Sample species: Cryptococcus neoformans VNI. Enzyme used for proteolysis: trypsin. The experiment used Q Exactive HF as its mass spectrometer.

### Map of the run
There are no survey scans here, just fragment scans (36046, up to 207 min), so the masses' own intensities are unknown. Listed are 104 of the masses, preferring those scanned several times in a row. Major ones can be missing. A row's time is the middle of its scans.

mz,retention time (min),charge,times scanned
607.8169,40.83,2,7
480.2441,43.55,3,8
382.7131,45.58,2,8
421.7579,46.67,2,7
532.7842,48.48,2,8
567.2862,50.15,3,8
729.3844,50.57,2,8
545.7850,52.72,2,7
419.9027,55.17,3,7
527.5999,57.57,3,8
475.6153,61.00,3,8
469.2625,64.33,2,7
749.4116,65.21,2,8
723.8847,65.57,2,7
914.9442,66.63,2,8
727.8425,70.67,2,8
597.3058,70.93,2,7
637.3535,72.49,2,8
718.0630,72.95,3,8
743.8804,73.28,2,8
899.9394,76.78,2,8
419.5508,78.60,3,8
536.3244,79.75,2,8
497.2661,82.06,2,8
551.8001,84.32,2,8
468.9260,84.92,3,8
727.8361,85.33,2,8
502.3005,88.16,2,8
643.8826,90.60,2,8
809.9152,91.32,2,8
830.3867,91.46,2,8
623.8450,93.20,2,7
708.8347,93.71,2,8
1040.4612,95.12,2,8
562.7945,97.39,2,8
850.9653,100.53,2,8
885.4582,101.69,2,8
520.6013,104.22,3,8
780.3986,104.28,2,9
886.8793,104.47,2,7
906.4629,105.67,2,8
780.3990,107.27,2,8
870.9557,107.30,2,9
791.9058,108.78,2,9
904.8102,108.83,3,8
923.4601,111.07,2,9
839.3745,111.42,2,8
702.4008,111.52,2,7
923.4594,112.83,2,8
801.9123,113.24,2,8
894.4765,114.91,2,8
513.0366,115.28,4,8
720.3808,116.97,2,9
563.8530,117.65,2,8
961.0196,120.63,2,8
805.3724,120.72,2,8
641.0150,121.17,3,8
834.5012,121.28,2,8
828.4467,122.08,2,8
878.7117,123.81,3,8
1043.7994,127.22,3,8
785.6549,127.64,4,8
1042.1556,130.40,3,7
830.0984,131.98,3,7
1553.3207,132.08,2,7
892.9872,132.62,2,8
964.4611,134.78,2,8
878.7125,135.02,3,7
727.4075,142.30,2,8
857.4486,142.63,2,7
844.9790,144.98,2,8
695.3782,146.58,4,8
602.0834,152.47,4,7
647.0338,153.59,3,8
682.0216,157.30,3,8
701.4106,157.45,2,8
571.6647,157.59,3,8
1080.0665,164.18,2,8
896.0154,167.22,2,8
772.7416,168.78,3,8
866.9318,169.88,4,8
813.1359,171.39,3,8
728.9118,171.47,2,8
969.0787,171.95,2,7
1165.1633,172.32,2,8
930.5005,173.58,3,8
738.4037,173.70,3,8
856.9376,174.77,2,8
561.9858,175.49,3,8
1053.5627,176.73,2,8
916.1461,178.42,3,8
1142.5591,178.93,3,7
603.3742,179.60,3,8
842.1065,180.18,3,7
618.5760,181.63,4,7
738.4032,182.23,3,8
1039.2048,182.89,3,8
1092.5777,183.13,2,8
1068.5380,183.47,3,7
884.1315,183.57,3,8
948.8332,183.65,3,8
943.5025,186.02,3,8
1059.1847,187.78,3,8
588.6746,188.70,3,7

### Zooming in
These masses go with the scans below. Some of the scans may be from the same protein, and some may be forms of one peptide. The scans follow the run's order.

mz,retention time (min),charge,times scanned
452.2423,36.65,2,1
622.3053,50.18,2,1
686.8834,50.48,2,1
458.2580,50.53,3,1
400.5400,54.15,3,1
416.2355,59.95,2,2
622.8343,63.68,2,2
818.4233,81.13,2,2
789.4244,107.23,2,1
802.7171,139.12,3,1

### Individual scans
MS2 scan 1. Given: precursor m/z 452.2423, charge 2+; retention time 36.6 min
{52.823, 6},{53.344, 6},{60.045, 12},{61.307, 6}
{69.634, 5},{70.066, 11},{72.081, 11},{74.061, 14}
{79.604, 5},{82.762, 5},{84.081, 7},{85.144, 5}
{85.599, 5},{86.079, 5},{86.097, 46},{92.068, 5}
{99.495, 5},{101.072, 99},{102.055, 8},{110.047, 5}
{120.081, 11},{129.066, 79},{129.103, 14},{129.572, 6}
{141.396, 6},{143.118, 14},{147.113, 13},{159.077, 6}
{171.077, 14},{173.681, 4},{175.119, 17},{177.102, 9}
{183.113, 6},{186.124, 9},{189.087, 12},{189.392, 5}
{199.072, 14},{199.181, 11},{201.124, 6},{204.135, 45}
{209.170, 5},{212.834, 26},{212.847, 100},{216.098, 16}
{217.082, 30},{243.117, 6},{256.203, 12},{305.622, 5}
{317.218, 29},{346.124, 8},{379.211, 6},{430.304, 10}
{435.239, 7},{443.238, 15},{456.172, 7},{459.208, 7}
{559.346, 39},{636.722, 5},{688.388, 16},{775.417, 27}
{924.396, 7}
Best hit: GASEEILGK (almost certain)
Protein: Aryl-alcohol dehydrogenase (CNAG_02717, J9VHS3)
Fragment assignments: 147.113 y1, 204.135 y2, 317.218 y3, 430.304 y4, 559.346 y5, 688.388 y6, 775.417 y7, 129.066 b2, 216.098 b3, 129.103 y1-H2O, 186.124 y2-H2O, 379.211 y7-H2O²⁺, 456.172 b5-H2O, 101.072 a2, 443.238 p-H2O²⁺, 159.077 int AS, 189.087 int SE-CO, 199.072 int SE-H2O, 217.082 int SE, 346.124 int SEE, 459.208 int SEEI, 60.045 imm. S, 84.081 imm. K-NH3, 86.097 imm. L/I, 102.055 imm. E

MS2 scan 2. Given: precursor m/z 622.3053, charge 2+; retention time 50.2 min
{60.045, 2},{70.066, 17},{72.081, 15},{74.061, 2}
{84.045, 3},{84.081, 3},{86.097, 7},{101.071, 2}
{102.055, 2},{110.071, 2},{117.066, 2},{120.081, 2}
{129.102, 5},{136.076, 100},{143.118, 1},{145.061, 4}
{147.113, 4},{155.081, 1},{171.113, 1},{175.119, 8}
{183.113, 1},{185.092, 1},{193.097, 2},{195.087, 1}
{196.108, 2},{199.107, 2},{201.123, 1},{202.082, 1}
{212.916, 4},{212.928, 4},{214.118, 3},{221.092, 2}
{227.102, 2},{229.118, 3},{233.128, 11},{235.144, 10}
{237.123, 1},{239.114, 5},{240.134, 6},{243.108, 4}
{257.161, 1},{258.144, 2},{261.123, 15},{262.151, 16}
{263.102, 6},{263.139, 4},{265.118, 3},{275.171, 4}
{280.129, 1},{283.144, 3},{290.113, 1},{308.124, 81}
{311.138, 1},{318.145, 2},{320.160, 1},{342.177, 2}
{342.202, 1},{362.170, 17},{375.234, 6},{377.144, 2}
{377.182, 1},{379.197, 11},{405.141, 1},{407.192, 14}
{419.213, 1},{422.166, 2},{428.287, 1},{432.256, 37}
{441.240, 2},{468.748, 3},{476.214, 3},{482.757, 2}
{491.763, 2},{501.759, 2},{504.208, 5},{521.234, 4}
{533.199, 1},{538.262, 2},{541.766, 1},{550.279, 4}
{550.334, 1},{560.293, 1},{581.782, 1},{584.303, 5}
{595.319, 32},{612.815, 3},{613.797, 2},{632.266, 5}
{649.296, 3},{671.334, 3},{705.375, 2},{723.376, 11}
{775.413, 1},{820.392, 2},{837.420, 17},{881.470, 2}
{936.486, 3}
Best hit: SGYVNQYGLSR (almost certain)
Protein: Aryl-alcohol dehydrogenase (CNAG_02717, J9VHS3)
Fragment assignments: 175.119 y1, 262.151 y2, 375.234 y3, 432.256 y4, 595.319 y5, 723.376 y6, 837.420 y7, 419.213 y7²⁺, 936.486 y8, 468.748 y8²⁺, 550.279 y9²⁺, 145.061 b2, 308.124 b3, 407.192 b4, 521.234 b5, 649.296 b6, 820.392 y7-NH3, 541.766 y9-NH3²⁺, 290.113 b3-H2O, 504.208 b5-NH3, 632.266 b6-NH3, 60.045 a1, 117.066 a2, 280.129 a3, 379.197 a4, 613.797 p-NH3²⁺, 143.118 int GL-CO, 171.113 int GL, 183.113 int LS-H2O, 193.097 int GY-CO, 201.123 int LS, 214.118 int VN, 221.092 int GY, 235.144 int YV-CO, 240.134 int GLS-H2O, 243.108 int NQ, 258.144 int GLS, 263.139 int YV, 320.160 int GYV, 342.177 int VNQ, 377.182 int YVN, 72.081 imm. V, 84.045 imm. Q-NH3, 86.097 imm. L/I, 101.071 imm. Q, 136.076 imm. Y

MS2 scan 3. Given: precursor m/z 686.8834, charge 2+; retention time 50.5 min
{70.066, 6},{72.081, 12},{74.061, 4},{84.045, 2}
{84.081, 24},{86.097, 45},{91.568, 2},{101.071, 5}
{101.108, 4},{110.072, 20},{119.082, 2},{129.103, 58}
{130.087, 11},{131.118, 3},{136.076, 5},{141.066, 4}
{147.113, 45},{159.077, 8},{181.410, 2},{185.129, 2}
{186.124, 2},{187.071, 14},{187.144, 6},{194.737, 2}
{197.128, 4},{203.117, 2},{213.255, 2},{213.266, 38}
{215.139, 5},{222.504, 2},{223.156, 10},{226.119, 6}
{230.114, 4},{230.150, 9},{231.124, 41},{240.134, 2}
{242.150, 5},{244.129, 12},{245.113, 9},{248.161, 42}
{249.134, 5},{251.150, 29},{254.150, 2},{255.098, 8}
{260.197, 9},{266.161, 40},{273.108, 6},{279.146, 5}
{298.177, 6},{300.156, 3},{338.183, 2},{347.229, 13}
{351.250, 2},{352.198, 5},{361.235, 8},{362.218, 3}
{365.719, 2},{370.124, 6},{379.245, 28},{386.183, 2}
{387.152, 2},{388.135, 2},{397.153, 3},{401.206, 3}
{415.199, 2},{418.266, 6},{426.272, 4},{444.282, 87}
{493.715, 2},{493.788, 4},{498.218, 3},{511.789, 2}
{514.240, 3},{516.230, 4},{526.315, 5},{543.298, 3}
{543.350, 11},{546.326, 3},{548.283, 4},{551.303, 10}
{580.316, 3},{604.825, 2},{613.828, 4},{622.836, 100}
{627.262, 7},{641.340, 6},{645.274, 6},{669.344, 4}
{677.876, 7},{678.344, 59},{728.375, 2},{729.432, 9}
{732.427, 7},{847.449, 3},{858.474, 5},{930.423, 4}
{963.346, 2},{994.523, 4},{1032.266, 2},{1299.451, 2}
Best hit: KHIFDSVQASLK (almost certain)
Protein: Aryl-alcohol dehydrogenase (CNAG_02717, J9VHS3)
Fragment assignments: 147.113 y1, 260.197 y2, 347.229 y3, 418.266 y4, 546.326 y5, 732.427 y7, 847.449 y8, 994.523 y9, 622.836 y11²⁺, 266.161 b2, 379.245 b3, 526.315 b4, 641.340 b5, 728.375 b6, 613.828 b11²⁺, 129.103 y1-H2O, 130.087 y1-NH3, 249.134 b2-NH3, 361.235 b3-H2O, 362.218 b3-NH3, 548.283 b10-H2O²⁺, 604.825 b11-H2O²⁺, 101.108 a1, 351.250 a3, 677.876 p-H2O²⁺, 72.081 imm. V, 84.045 imm. Q-NH3, 84.081 imm. K-NH3, 86.097 imm. L/I, 101.071 imm. Q, 110.072 imm. H

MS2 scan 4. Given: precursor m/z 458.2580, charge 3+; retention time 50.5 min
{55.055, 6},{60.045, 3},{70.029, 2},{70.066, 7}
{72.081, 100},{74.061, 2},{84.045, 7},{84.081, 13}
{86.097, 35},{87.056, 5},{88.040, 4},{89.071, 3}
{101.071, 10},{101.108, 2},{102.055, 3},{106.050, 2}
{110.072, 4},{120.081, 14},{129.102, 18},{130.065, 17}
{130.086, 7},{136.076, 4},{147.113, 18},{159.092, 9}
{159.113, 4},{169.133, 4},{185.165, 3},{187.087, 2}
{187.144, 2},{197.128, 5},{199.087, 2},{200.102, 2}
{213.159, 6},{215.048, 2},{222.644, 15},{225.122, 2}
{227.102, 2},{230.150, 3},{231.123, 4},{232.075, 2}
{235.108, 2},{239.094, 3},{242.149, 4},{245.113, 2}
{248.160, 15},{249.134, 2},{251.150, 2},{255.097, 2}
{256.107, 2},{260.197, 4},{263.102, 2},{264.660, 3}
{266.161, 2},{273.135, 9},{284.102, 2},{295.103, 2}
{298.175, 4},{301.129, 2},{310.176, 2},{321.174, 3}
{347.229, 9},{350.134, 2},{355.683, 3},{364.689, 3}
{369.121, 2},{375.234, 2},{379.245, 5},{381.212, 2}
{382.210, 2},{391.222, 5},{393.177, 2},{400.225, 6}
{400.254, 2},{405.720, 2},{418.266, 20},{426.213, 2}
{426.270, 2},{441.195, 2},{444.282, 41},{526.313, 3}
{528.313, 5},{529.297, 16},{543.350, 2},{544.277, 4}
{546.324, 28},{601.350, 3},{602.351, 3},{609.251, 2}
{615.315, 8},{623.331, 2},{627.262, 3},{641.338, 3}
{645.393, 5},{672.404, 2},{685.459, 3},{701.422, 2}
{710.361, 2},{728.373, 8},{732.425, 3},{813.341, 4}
The same neutral mass as scan 3, in a different charge state and at about the same time. Shared peaks include scan 3's b5, b6, y1, y2, y3, y4, y5 and y7.
Best hit: KHIFDSVQASLK (almost certain)
Protein: Aryl-alcohol dehydrogenase (CNAG_02717, J9VHS3)
Fragment assignments: 147.113 y1, 74.061 y1²⁺, 260.197 y2, 347.229 y3, 418.266 y4, 546.324 y5, 645.393 y6, 732.425 y7, 266.161 b2, 379.245 b3, 526.313 b4, 641.338 b5, 321.174 b5²⁺, 728.373 b6, 364.689 b6²⁺, 129.102 y1-H2O, 130.086 y1-NH3, 400.254 y4-H2O, 528.313 y5-H2O, 529.297 y5-NH3, 264.660 y5-H2O²⁺, 249.134 b2-NH3, 623.331 b5-H2O, 710.361 b6-H2O, 355.683 b6-H2O²⁺, 101.108 a1, 200.102 int QA, 235.108 int FD-CO, 251.150 int HI, 263.102 int FD, 350.134 int FDS, 60.045 imm. S, 72.081 imm. V, 84.045 imm. Q-NH3, 84.081 imm. K-NH3, 86.097 imm. L/I, 88.040 imm. D, 101.071 imm. Q, 110.072 imm. H, 120.081 imm. F

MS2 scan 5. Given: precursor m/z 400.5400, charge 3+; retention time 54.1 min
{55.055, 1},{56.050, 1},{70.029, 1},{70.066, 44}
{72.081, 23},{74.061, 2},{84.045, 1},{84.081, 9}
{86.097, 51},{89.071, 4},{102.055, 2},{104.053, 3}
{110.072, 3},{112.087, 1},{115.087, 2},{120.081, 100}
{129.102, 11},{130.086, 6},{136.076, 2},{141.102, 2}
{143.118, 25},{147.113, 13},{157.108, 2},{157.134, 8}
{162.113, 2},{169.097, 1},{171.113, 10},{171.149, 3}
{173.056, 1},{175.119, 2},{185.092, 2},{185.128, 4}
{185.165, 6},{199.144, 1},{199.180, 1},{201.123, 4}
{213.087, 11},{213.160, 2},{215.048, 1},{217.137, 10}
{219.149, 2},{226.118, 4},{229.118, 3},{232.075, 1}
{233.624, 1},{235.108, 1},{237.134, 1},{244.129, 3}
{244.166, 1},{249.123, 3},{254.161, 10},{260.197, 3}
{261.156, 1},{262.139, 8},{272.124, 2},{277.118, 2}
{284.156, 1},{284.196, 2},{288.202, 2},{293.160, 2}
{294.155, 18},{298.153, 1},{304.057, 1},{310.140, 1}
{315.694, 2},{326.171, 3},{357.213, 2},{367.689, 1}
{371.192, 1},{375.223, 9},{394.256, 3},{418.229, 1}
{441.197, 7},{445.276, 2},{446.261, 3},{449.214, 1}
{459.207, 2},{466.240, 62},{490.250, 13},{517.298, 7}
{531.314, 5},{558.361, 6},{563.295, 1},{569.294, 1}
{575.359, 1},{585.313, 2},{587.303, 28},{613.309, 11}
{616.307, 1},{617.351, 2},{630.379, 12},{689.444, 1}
Best hit: RPPDFPDLDK (almost certain)
Protein: Aryl-alcohol dehydrogenase (CNAG_02717, J9VHS3)
Fragment assignments: 147.113 y1, 74.061 y1²⁺, 262.139 y2, 375.223 y3, 490.250 y4, 587.303 y5, 294.155 y5²⁺, 367.689 y6²⁺, 254.161 b2, 466.240 b4, 233.624 b4²⁺, 613.309 b5, 129.102 y1-H2O, 130.086 y1-NH3, 244.129 y2-H2O, 357.213 y3-H2O, 569.294 y5-H2O, 237.134 b2-NH3, 449.214 b4-NH3, 298.153 b5-H2O²⁺, 585.313 a5, 185.092 int PD-CO, 201.123 int DL-CO, 213.087 int PD, 229.118 int DL, 310.140 int PPD, 326.171 int PDL, 441.197 int PDLD, 70.066 imm. P, 84.081 imm. K-NH3, 86.097 imm. L/I, 112.087 imm. R-NH3, 120.081 imm. F

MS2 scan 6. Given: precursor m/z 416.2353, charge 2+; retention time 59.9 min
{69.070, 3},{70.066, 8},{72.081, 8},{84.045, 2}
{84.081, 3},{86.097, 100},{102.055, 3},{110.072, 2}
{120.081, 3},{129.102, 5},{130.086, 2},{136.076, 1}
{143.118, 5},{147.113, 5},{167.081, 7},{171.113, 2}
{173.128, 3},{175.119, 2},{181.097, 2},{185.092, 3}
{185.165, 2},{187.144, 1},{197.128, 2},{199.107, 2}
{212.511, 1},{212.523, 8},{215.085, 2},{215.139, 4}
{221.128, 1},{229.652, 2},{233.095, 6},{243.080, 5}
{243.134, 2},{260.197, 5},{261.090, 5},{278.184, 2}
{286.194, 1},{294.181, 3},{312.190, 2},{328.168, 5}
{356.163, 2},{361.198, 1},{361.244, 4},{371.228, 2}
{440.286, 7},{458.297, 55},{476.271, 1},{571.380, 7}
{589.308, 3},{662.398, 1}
Best hit: EMIPTLK (almost certain)
Protein: Aryl-alcohol dehydrogenase (CNAG_02717, J9VHS3)
Fragment assignments: 147.113 y1, 260.197 y2, 361.244 y3, 458.297 y4, 229.652 y4²⁺, 571.380 y5, 286.194 y5²⁺, 261.090 b2, 129.102 y1-H2O, 130.086 y1-NH3, 440.286 y4-H2O, 243.080 b2-H2O, 356.163 b3-H2O, 102.055 a1, 233.095 a2, 171.113 int PT-CO, 181.097 int PT-H2O, 187.144 int TL-CO, 197.128 int TL-H2O, 199.107 int PT, 215.139 int TL, 294.181 int IPT-H2O, 312.190 int IPT, 70.066 imm. P, 84.045 imm. E-H2O, 84.081 imm. K-NH3, 86.097 imm. L/I

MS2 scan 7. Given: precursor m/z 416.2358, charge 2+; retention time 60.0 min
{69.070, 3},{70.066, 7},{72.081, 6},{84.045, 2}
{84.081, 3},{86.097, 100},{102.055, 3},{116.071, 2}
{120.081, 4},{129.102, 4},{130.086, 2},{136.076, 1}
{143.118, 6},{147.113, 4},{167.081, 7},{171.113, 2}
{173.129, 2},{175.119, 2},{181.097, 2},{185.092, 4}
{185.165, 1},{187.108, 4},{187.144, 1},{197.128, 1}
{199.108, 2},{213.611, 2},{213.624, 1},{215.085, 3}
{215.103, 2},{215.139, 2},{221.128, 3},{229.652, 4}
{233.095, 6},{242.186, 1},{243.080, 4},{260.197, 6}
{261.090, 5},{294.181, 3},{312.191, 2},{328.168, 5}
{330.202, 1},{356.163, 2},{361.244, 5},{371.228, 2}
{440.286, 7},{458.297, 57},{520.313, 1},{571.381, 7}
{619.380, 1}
Same precursor as scan 6 and at about the same time. Recurring here: that scan's b2, y1, y2, y3, y4, y4²⁺ and y5.
Best hit: EMIPTLK (almost certain)
Protein: Aryl-alcohol dehydrogenase (CNAG_02717, J9VHS3)
Fragment assignments: 147.113 y1, 260.197 y2, 361.244 y3, 458.297 y4, 229.652 y4²⁺, 571.381 y5, 261.090 b2, 129.102 y1-H2O, 130.086 y1-NH3, 242.186 y2-H2O, 440.286 y4-H2O, 243.080 b2-H2O, 356.163 b3-H2O, 102.055 a1, 233.095 a2, 171.113 int PT-CO, 181.097 int PT-H2O, 187.144 int TL-CO, 197.128 int TL-H2O, 199.108 int PT, 215.139 int TL, 294.181 int IPT-H2O, 312.191 int IPT, 70.066 imm. P, 84.045 imm. E-H2O, 84.081 imm. K-NH3, 86.097 imm. L/I

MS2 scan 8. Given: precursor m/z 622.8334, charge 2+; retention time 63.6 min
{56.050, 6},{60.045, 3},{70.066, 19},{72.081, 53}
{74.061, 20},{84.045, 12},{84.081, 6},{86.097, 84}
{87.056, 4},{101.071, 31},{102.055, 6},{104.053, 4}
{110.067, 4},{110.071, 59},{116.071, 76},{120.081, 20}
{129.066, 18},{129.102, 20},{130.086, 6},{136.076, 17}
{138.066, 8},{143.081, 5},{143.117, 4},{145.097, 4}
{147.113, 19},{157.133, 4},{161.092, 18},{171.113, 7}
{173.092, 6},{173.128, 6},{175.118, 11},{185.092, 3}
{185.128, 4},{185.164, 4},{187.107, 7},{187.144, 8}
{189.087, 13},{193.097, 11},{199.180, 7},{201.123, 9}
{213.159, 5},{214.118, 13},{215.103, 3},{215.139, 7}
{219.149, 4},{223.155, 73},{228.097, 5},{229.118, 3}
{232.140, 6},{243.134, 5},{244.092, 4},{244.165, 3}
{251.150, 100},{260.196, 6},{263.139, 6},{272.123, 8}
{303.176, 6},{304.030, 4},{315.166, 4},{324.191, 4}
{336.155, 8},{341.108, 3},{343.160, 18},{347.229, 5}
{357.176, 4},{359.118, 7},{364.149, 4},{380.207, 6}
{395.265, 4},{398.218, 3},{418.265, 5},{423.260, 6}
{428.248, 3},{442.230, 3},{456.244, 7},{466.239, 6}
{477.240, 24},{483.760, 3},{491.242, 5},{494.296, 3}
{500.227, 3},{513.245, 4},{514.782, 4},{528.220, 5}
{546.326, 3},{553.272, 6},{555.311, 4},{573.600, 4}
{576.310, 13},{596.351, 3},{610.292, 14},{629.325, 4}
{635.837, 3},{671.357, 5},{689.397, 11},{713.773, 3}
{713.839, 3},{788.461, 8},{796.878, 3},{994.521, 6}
Relative to scan 4, this peptide measures about 128.10 Da lighter. The peaks in common include that scan's y1, y2, y3, y4 and y5. Moved by the same mass: that scan's b3 to 251.150 (b2 here), b4 to 398.218 (b3 here), b5 to 513.245 (b4 here).
Best hit: HIFDSVQASLK (almost certain)
Protein: Aryl-alcohol dehydrogenase (CNAG_02717, J9VHS3)
Fragment assignments: 147.113 y1, 260.196 y2, 347.229 y3, 418.265 y4, 546.326 y5, 994.521 y9, 251.150 b2, 398.218 b3, 513.245 b4, 129.102 y1-H2O, 130.086 y1-NH3, 380.207 b3-H2O, 223.155 a2, 315.166 int SVQ, 60.045 imm. S, 72.081 imm. V, 84.045 imm. Q-NH3, 84.081 imm. K-NH3, 86.097 imm. L/I, 101.071 imm. Q, 110.071 imm. H, 120.081 imm. F

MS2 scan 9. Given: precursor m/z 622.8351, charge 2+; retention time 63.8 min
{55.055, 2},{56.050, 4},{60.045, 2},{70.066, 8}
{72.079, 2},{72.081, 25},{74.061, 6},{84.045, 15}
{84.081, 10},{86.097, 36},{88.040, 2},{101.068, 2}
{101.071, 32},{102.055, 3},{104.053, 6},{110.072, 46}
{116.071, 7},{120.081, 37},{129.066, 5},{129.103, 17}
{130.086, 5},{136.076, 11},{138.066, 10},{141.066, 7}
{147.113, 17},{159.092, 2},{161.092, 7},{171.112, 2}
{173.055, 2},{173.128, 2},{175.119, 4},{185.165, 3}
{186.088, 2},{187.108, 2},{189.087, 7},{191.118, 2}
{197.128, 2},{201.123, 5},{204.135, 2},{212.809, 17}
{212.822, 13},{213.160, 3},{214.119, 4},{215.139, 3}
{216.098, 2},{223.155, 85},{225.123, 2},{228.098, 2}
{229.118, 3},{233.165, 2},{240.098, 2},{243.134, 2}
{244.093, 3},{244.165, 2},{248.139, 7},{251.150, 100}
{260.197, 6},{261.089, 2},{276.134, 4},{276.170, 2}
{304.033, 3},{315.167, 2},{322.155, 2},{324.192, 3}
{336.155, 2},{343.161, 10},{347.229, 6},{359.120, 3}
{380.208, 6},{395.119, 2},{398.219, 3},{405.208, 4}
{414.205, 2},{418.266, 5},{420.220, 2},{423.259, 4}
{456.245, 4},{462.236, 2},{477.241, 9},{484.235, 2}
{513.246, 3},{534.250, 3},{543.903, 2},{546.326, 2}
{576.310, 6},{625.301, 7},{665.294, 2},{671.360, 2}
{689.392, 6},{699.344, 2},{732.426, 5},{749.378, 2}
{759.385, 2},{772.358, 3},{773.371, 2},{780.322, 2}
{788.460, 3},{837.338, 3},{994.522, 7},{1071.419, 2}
The same precursor as scan 8 and at about the same time. The peaks in common include that scan's b3, b4, y1, y2, y3, y4, y5 and y9.
Best hit: HIFDSVQASLK (almost certain)
Protein: Aryl-alcohol dehydrogenase (CNAG_02717, J9VHS3)
Fragment assignments: 147.113 y1, 260.197 y2, 347.229 y3, 418.266 y4, 546.326 y5, 732.426 y7, 994.522 y9, 251.150 b2, 398.219 b3, 513.246 b4, 699.344 b6, 414.205 b7²⁺, 129.103 y1-H2O, 130.086 y1-NH3, 380.208 b3-H2O, 484.235 b9-H2O²⁺, 223.155 a2, 173.128 int SL-CO, 187.108 int SV, 201.123 int SL, 315.167 int SVQ, 60.045 imm. S, 72.081 imm. V, 84.045 imm. Q-NH3, 84.081 imm. K-NH3, 86.097 imm. L/I, 88.040 imm. D, 101.071 imm. Q, 110.072 imm. H, 120.081 imm. F
Looks chimeric with: KFADYFQQGDMESNGK (3+), giving 204.135 y2, 276.170 b2, 405.208 y4, 462.236 b4, 534.250 y5, 625.301 b5, 665.294 y6, 780.322 y7, 837.338 y8

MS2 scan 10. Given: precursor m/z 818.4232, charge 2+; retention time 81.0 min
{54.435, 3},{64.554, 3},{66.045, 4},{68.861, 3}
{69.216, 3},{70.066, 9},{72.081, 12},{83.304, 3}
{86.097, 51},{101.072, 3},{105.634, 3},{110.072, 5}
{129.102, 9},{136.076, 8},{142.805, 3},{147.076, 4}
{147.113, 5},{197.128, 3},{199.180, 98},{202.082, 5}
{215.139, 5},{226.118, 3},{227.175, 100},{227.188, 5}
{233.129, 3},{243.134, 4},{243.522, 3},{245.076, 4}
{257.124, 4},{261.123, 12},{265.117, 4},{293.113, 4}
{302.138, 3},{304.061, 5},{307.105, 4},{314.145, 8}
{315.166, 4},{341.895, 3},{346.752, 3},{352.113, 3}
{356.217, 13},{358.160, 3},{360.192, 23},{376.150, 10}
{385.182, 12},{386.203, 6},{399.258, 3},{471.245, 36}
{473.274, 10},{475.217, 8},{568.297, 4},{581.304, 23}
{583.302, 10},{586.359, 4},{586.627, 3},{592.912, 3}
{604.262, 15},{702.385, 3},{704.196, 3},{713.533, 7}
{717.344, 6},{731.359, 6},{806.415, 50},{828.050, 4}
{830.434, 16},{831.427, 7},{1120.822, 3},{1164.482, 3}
Best hit: LIEDPYVPQPVAGHT (almost certain)
Protein: Aryl-alcohol dehydrogenase (CNAG_02717, J9VHS3)
Fragment assignments: 257.124 y2, 314.145 y3, 385.182 y4, 581.304 y6, 806.415 y8, 583.302 y11²⁺, 227.175 b2, 356.217 b3, 471.245 b4, 568.297 b5, 731.359 b6, 830.434 b7, 199.180 a2, 197.128 int VP, 215.139 int IE-CO, 226.118 int PQ, 233.129 int PY-CO, 243.134 int IE, 245.076 int ED, 261.123 int PY, 358.160 int IED, 360.192 int PYV, 376.150 int DPY, 475.217 int DPYV, 70.066 imm. P, 72.081 imm. V, 86.097 imm. L/I, 101.072 imm. Q, 110.072 imm. H, 136.076 imm. Y

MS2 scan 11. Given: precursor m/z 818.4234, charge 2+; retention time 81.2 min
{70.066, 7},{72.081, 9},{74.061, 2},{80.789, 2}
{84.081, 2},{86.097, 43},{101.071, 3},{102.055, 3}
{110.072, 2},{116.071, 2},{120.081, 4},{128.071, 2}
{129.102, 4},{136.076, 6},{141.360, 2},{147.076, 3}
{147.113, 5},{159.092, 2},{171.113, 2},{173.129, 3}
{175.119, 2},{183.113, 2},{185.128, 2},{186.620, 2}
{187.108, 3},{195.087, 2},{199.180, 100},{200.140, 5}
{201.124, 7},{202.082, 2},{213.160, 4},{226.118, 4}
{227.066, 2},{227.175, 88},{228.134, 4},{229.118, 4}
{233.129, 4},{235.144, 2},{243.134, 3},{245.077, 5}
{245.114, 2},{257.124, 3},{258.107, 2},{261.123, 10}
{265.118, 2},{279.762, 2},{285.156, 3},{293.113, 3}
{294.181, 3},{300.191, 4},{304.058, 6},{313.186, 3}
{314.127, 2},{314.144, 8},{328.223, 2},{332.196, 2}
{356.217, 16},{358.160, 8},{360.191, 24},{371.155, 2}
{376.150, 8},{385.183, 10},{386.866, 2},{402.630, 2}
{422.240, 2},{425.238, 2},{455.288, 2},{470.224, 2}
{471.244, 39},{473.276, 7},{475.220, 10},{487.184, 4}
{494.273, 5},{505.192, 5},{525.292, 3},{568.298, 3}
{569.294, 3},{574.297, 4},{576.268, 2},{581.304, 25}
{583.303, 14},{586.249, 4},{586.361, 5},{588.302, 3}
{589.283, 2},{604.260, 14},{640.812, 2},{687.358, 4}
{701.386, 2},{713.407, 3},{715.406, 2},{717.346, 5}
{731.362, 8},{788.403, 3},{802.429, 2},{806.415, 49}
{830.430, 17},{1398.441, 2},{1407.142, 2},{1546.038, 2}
Same precursor as scan 10 and at about the same time. Shared peaks include that scan's b6, b7, y2, y3, y4, y6, y8 and y11²⁺.
Best hit: LIEDPYVPQPVAGHT (almost certain)
Protein: Aryl-alcohol dehydrogenase (CNAG_02717, J9VHS3)
Fragment assignments: 257.124 y2, 314.144 y3, 385.183 y4, 581.304 y6, 806.415 y8, 583.303 y11²⁺, 640.812 y12²⁺, 227.175 b2, 356.217 b3, 471.244 b4, 568.298 b5, 731.362 b6, 830.430 b7, 102.055 y1-H2O, 788.403 y8-H2O, 574.297 y11-H2O²⁺, 199.180 a2, 328.223 a3, 802.429 a7, 171.113 int VA, 195.087 int GH, 226.118 int PQ, 227.066 int ED-H2O, 228.134 int VAG, 233.129 int PY-CO, 243.134 int IE, 245.077 int ED, 261.123 int PY, 358.160 int IED, 360.191 int PYV, 376.150 int DPY, 422.240 int VPQP, 475.220 int DPYV, 505.192 int EDPY, 70.066 imm. P, 72.081 imm. V, 74.061 imm. T, 86.097 imm. L/I, 101.071 imm. Q, 110.072 imm. H, 136.076 imm. Y

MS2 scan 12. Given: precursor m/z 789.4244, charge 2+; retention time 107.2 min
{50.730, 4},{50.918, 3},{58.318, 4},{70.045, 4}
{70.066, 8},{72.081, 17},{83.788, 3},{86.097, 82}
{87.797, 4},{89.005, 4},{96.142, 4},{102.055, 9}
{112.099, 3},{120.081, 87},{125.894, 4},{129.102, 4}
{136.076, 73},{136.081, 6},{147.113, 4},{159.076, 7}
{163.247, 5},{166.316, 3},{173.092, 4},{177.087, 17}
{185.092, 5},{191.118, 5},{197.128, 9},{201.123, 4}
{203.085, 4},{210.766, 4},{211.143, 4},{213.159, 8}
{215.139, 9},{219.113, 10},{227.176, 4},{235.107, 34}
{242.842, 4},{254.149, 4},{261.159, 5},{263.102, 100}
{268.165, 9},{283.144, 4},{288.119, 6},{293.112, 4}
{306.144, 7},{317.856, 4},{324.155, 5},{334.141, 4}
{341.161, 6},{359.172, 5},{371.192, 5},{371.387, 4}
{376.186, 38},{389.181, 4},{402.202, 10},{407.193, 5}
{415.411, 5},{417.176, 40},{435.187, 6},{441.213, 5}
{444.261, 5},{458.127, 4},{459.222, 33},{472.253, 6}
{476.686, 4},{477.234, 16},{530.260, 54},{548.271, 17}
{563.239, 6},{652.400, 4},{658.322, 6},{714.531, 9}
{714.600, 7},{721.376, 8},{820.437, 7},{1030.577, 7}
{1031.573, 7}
Best hit: DFITAPIVGTTSLDK (almost certain)
Protein: Aryl-alcohol dehydrogenase (CNAG_02717, J9VHS3)
Fragment assignments: 147.113 y1, 721.376 y7, 820.437 y8, 1030.577 y10, 263.102 b2, 376.186 b3, 477.234 b4, 548.271 b5, 129.102 y1-H2O, 459.222 b4-H2O, 530.260 b5-H2O, 235.107 a2, 159.076 int GT, 173.092 int TA, 197.128 int IT-H2O, 201.123 int SL, 211.143 int PI, 213.159 int IV, 215.139 int IT, 261.159 int FI, 70.066 imm. P, 72.081 imm. V, 86.097 imm. L/I, 120.081 imm. F, 1031.573 y10+i

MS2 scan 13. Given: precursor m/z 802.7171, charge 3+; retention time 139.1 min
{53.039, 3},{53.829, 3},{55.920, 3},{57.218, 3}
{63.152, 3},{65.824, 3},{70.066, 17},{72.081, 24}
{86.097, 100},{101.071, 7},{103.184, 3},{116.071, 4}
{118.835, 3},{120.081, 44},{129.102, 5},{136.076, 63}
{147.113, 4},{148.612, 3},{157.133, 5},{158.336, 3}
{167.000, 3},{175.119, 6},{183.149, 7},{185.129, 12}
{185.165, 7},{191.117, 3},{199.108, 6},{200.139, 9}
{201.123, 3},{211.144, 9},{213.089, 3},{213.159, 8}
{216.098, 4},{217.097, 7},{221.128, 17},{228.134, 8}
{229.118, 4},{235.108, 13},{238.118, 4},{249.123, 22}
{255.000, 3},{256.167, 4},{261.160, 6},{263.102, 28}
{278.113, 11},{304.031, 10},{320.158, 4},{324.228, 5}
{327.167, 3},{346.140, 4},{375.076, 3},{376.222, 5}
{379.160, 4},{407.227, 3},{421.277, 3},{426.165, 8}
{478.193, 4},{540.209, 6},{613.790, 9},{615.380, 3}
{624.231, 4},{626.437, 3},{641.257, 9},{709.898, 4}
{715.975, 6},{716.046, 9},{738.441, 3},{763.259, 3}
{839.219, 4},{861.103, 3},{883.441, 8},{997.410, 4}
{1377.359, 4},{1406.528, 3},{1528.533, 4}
Best hit: FDYNTPIEETMQALHDVVQR (highly likely)
Protein: Aryl-alcohol dehydrogenase (CNAG_02717, J9VHS3)
Fragment assignments: 175.119 y1, 883.441 y15²⁺, 263.102 b2, 426.165 b3, 540.209 b4, 641.257 b5, 624.231 b5-NH3, 235.108 a2, 157.133 int AL-CO, 183.149 int PI-CO, 185.129 int AL, 199.108 int TP, 200.139 int VQ-CO, 211.144 int PI, 216.098 int NT, 228.134 int VQ, 278.113 int YN, 379.160 int YNT, 70.066 imm. P, 72.081 imm. V, 86.097 imm. L/I, 101.071 imm. Q, 120.081 imm. F, 136.076 imm. Y

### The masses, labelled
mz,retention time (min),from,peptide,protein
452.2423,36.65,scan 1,GASEEILGK,Aryl-alcohol dehydrogenase (J9VHS3)
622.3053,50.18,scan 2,SGYVNQYGLSR,Aryl-alcohol dehydrogenase (J9VHS3)
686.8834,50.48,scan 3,KHIFDSVQASLK,Aryl-alcohol dehydrogenase (J9VHS3)
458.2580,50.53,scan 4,KHIFDSVQASLK,Aryl-alcohol dehydrogenase (J9VHS3)
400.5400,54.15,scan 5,RPPDFPDLDK,Aryl-alcohol dehydrogenase (J9VHS3)
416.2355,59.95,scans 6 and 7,EMIPTLK,Aryl-alcohol dehydrogenase (J9VHS3)
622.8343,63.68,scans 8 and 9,HIFDSVQASLK,Aryl-alcohol dehydrogenase (J9VHS3)
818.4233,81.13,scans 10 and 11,LIEDPYVPQPVAGHT,Aryl-alcohol dehydrogenase (J9VHS3)
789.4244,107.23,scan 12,DFITAPIVGTTSLDK,Aryl-alcohol dehydrogenase (J9VHS3)
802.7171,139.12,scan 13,FDYNTPIEETMQALHDVVQR,Aryl-alcohol dehydrogenase (J9VHS3)

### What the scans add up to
- Scans 1, 2, 3, 4, 5, 6, 7, 8, 9, 10, 11, 12 and 13: 9 peptides of Aryl-alcohol dehydrogenase (CNAG_02717, J9VHS3). These scans cover residues 68-76, 105-137, 152-171, 219-225, 302-316 and 335-349 of its 349 residues.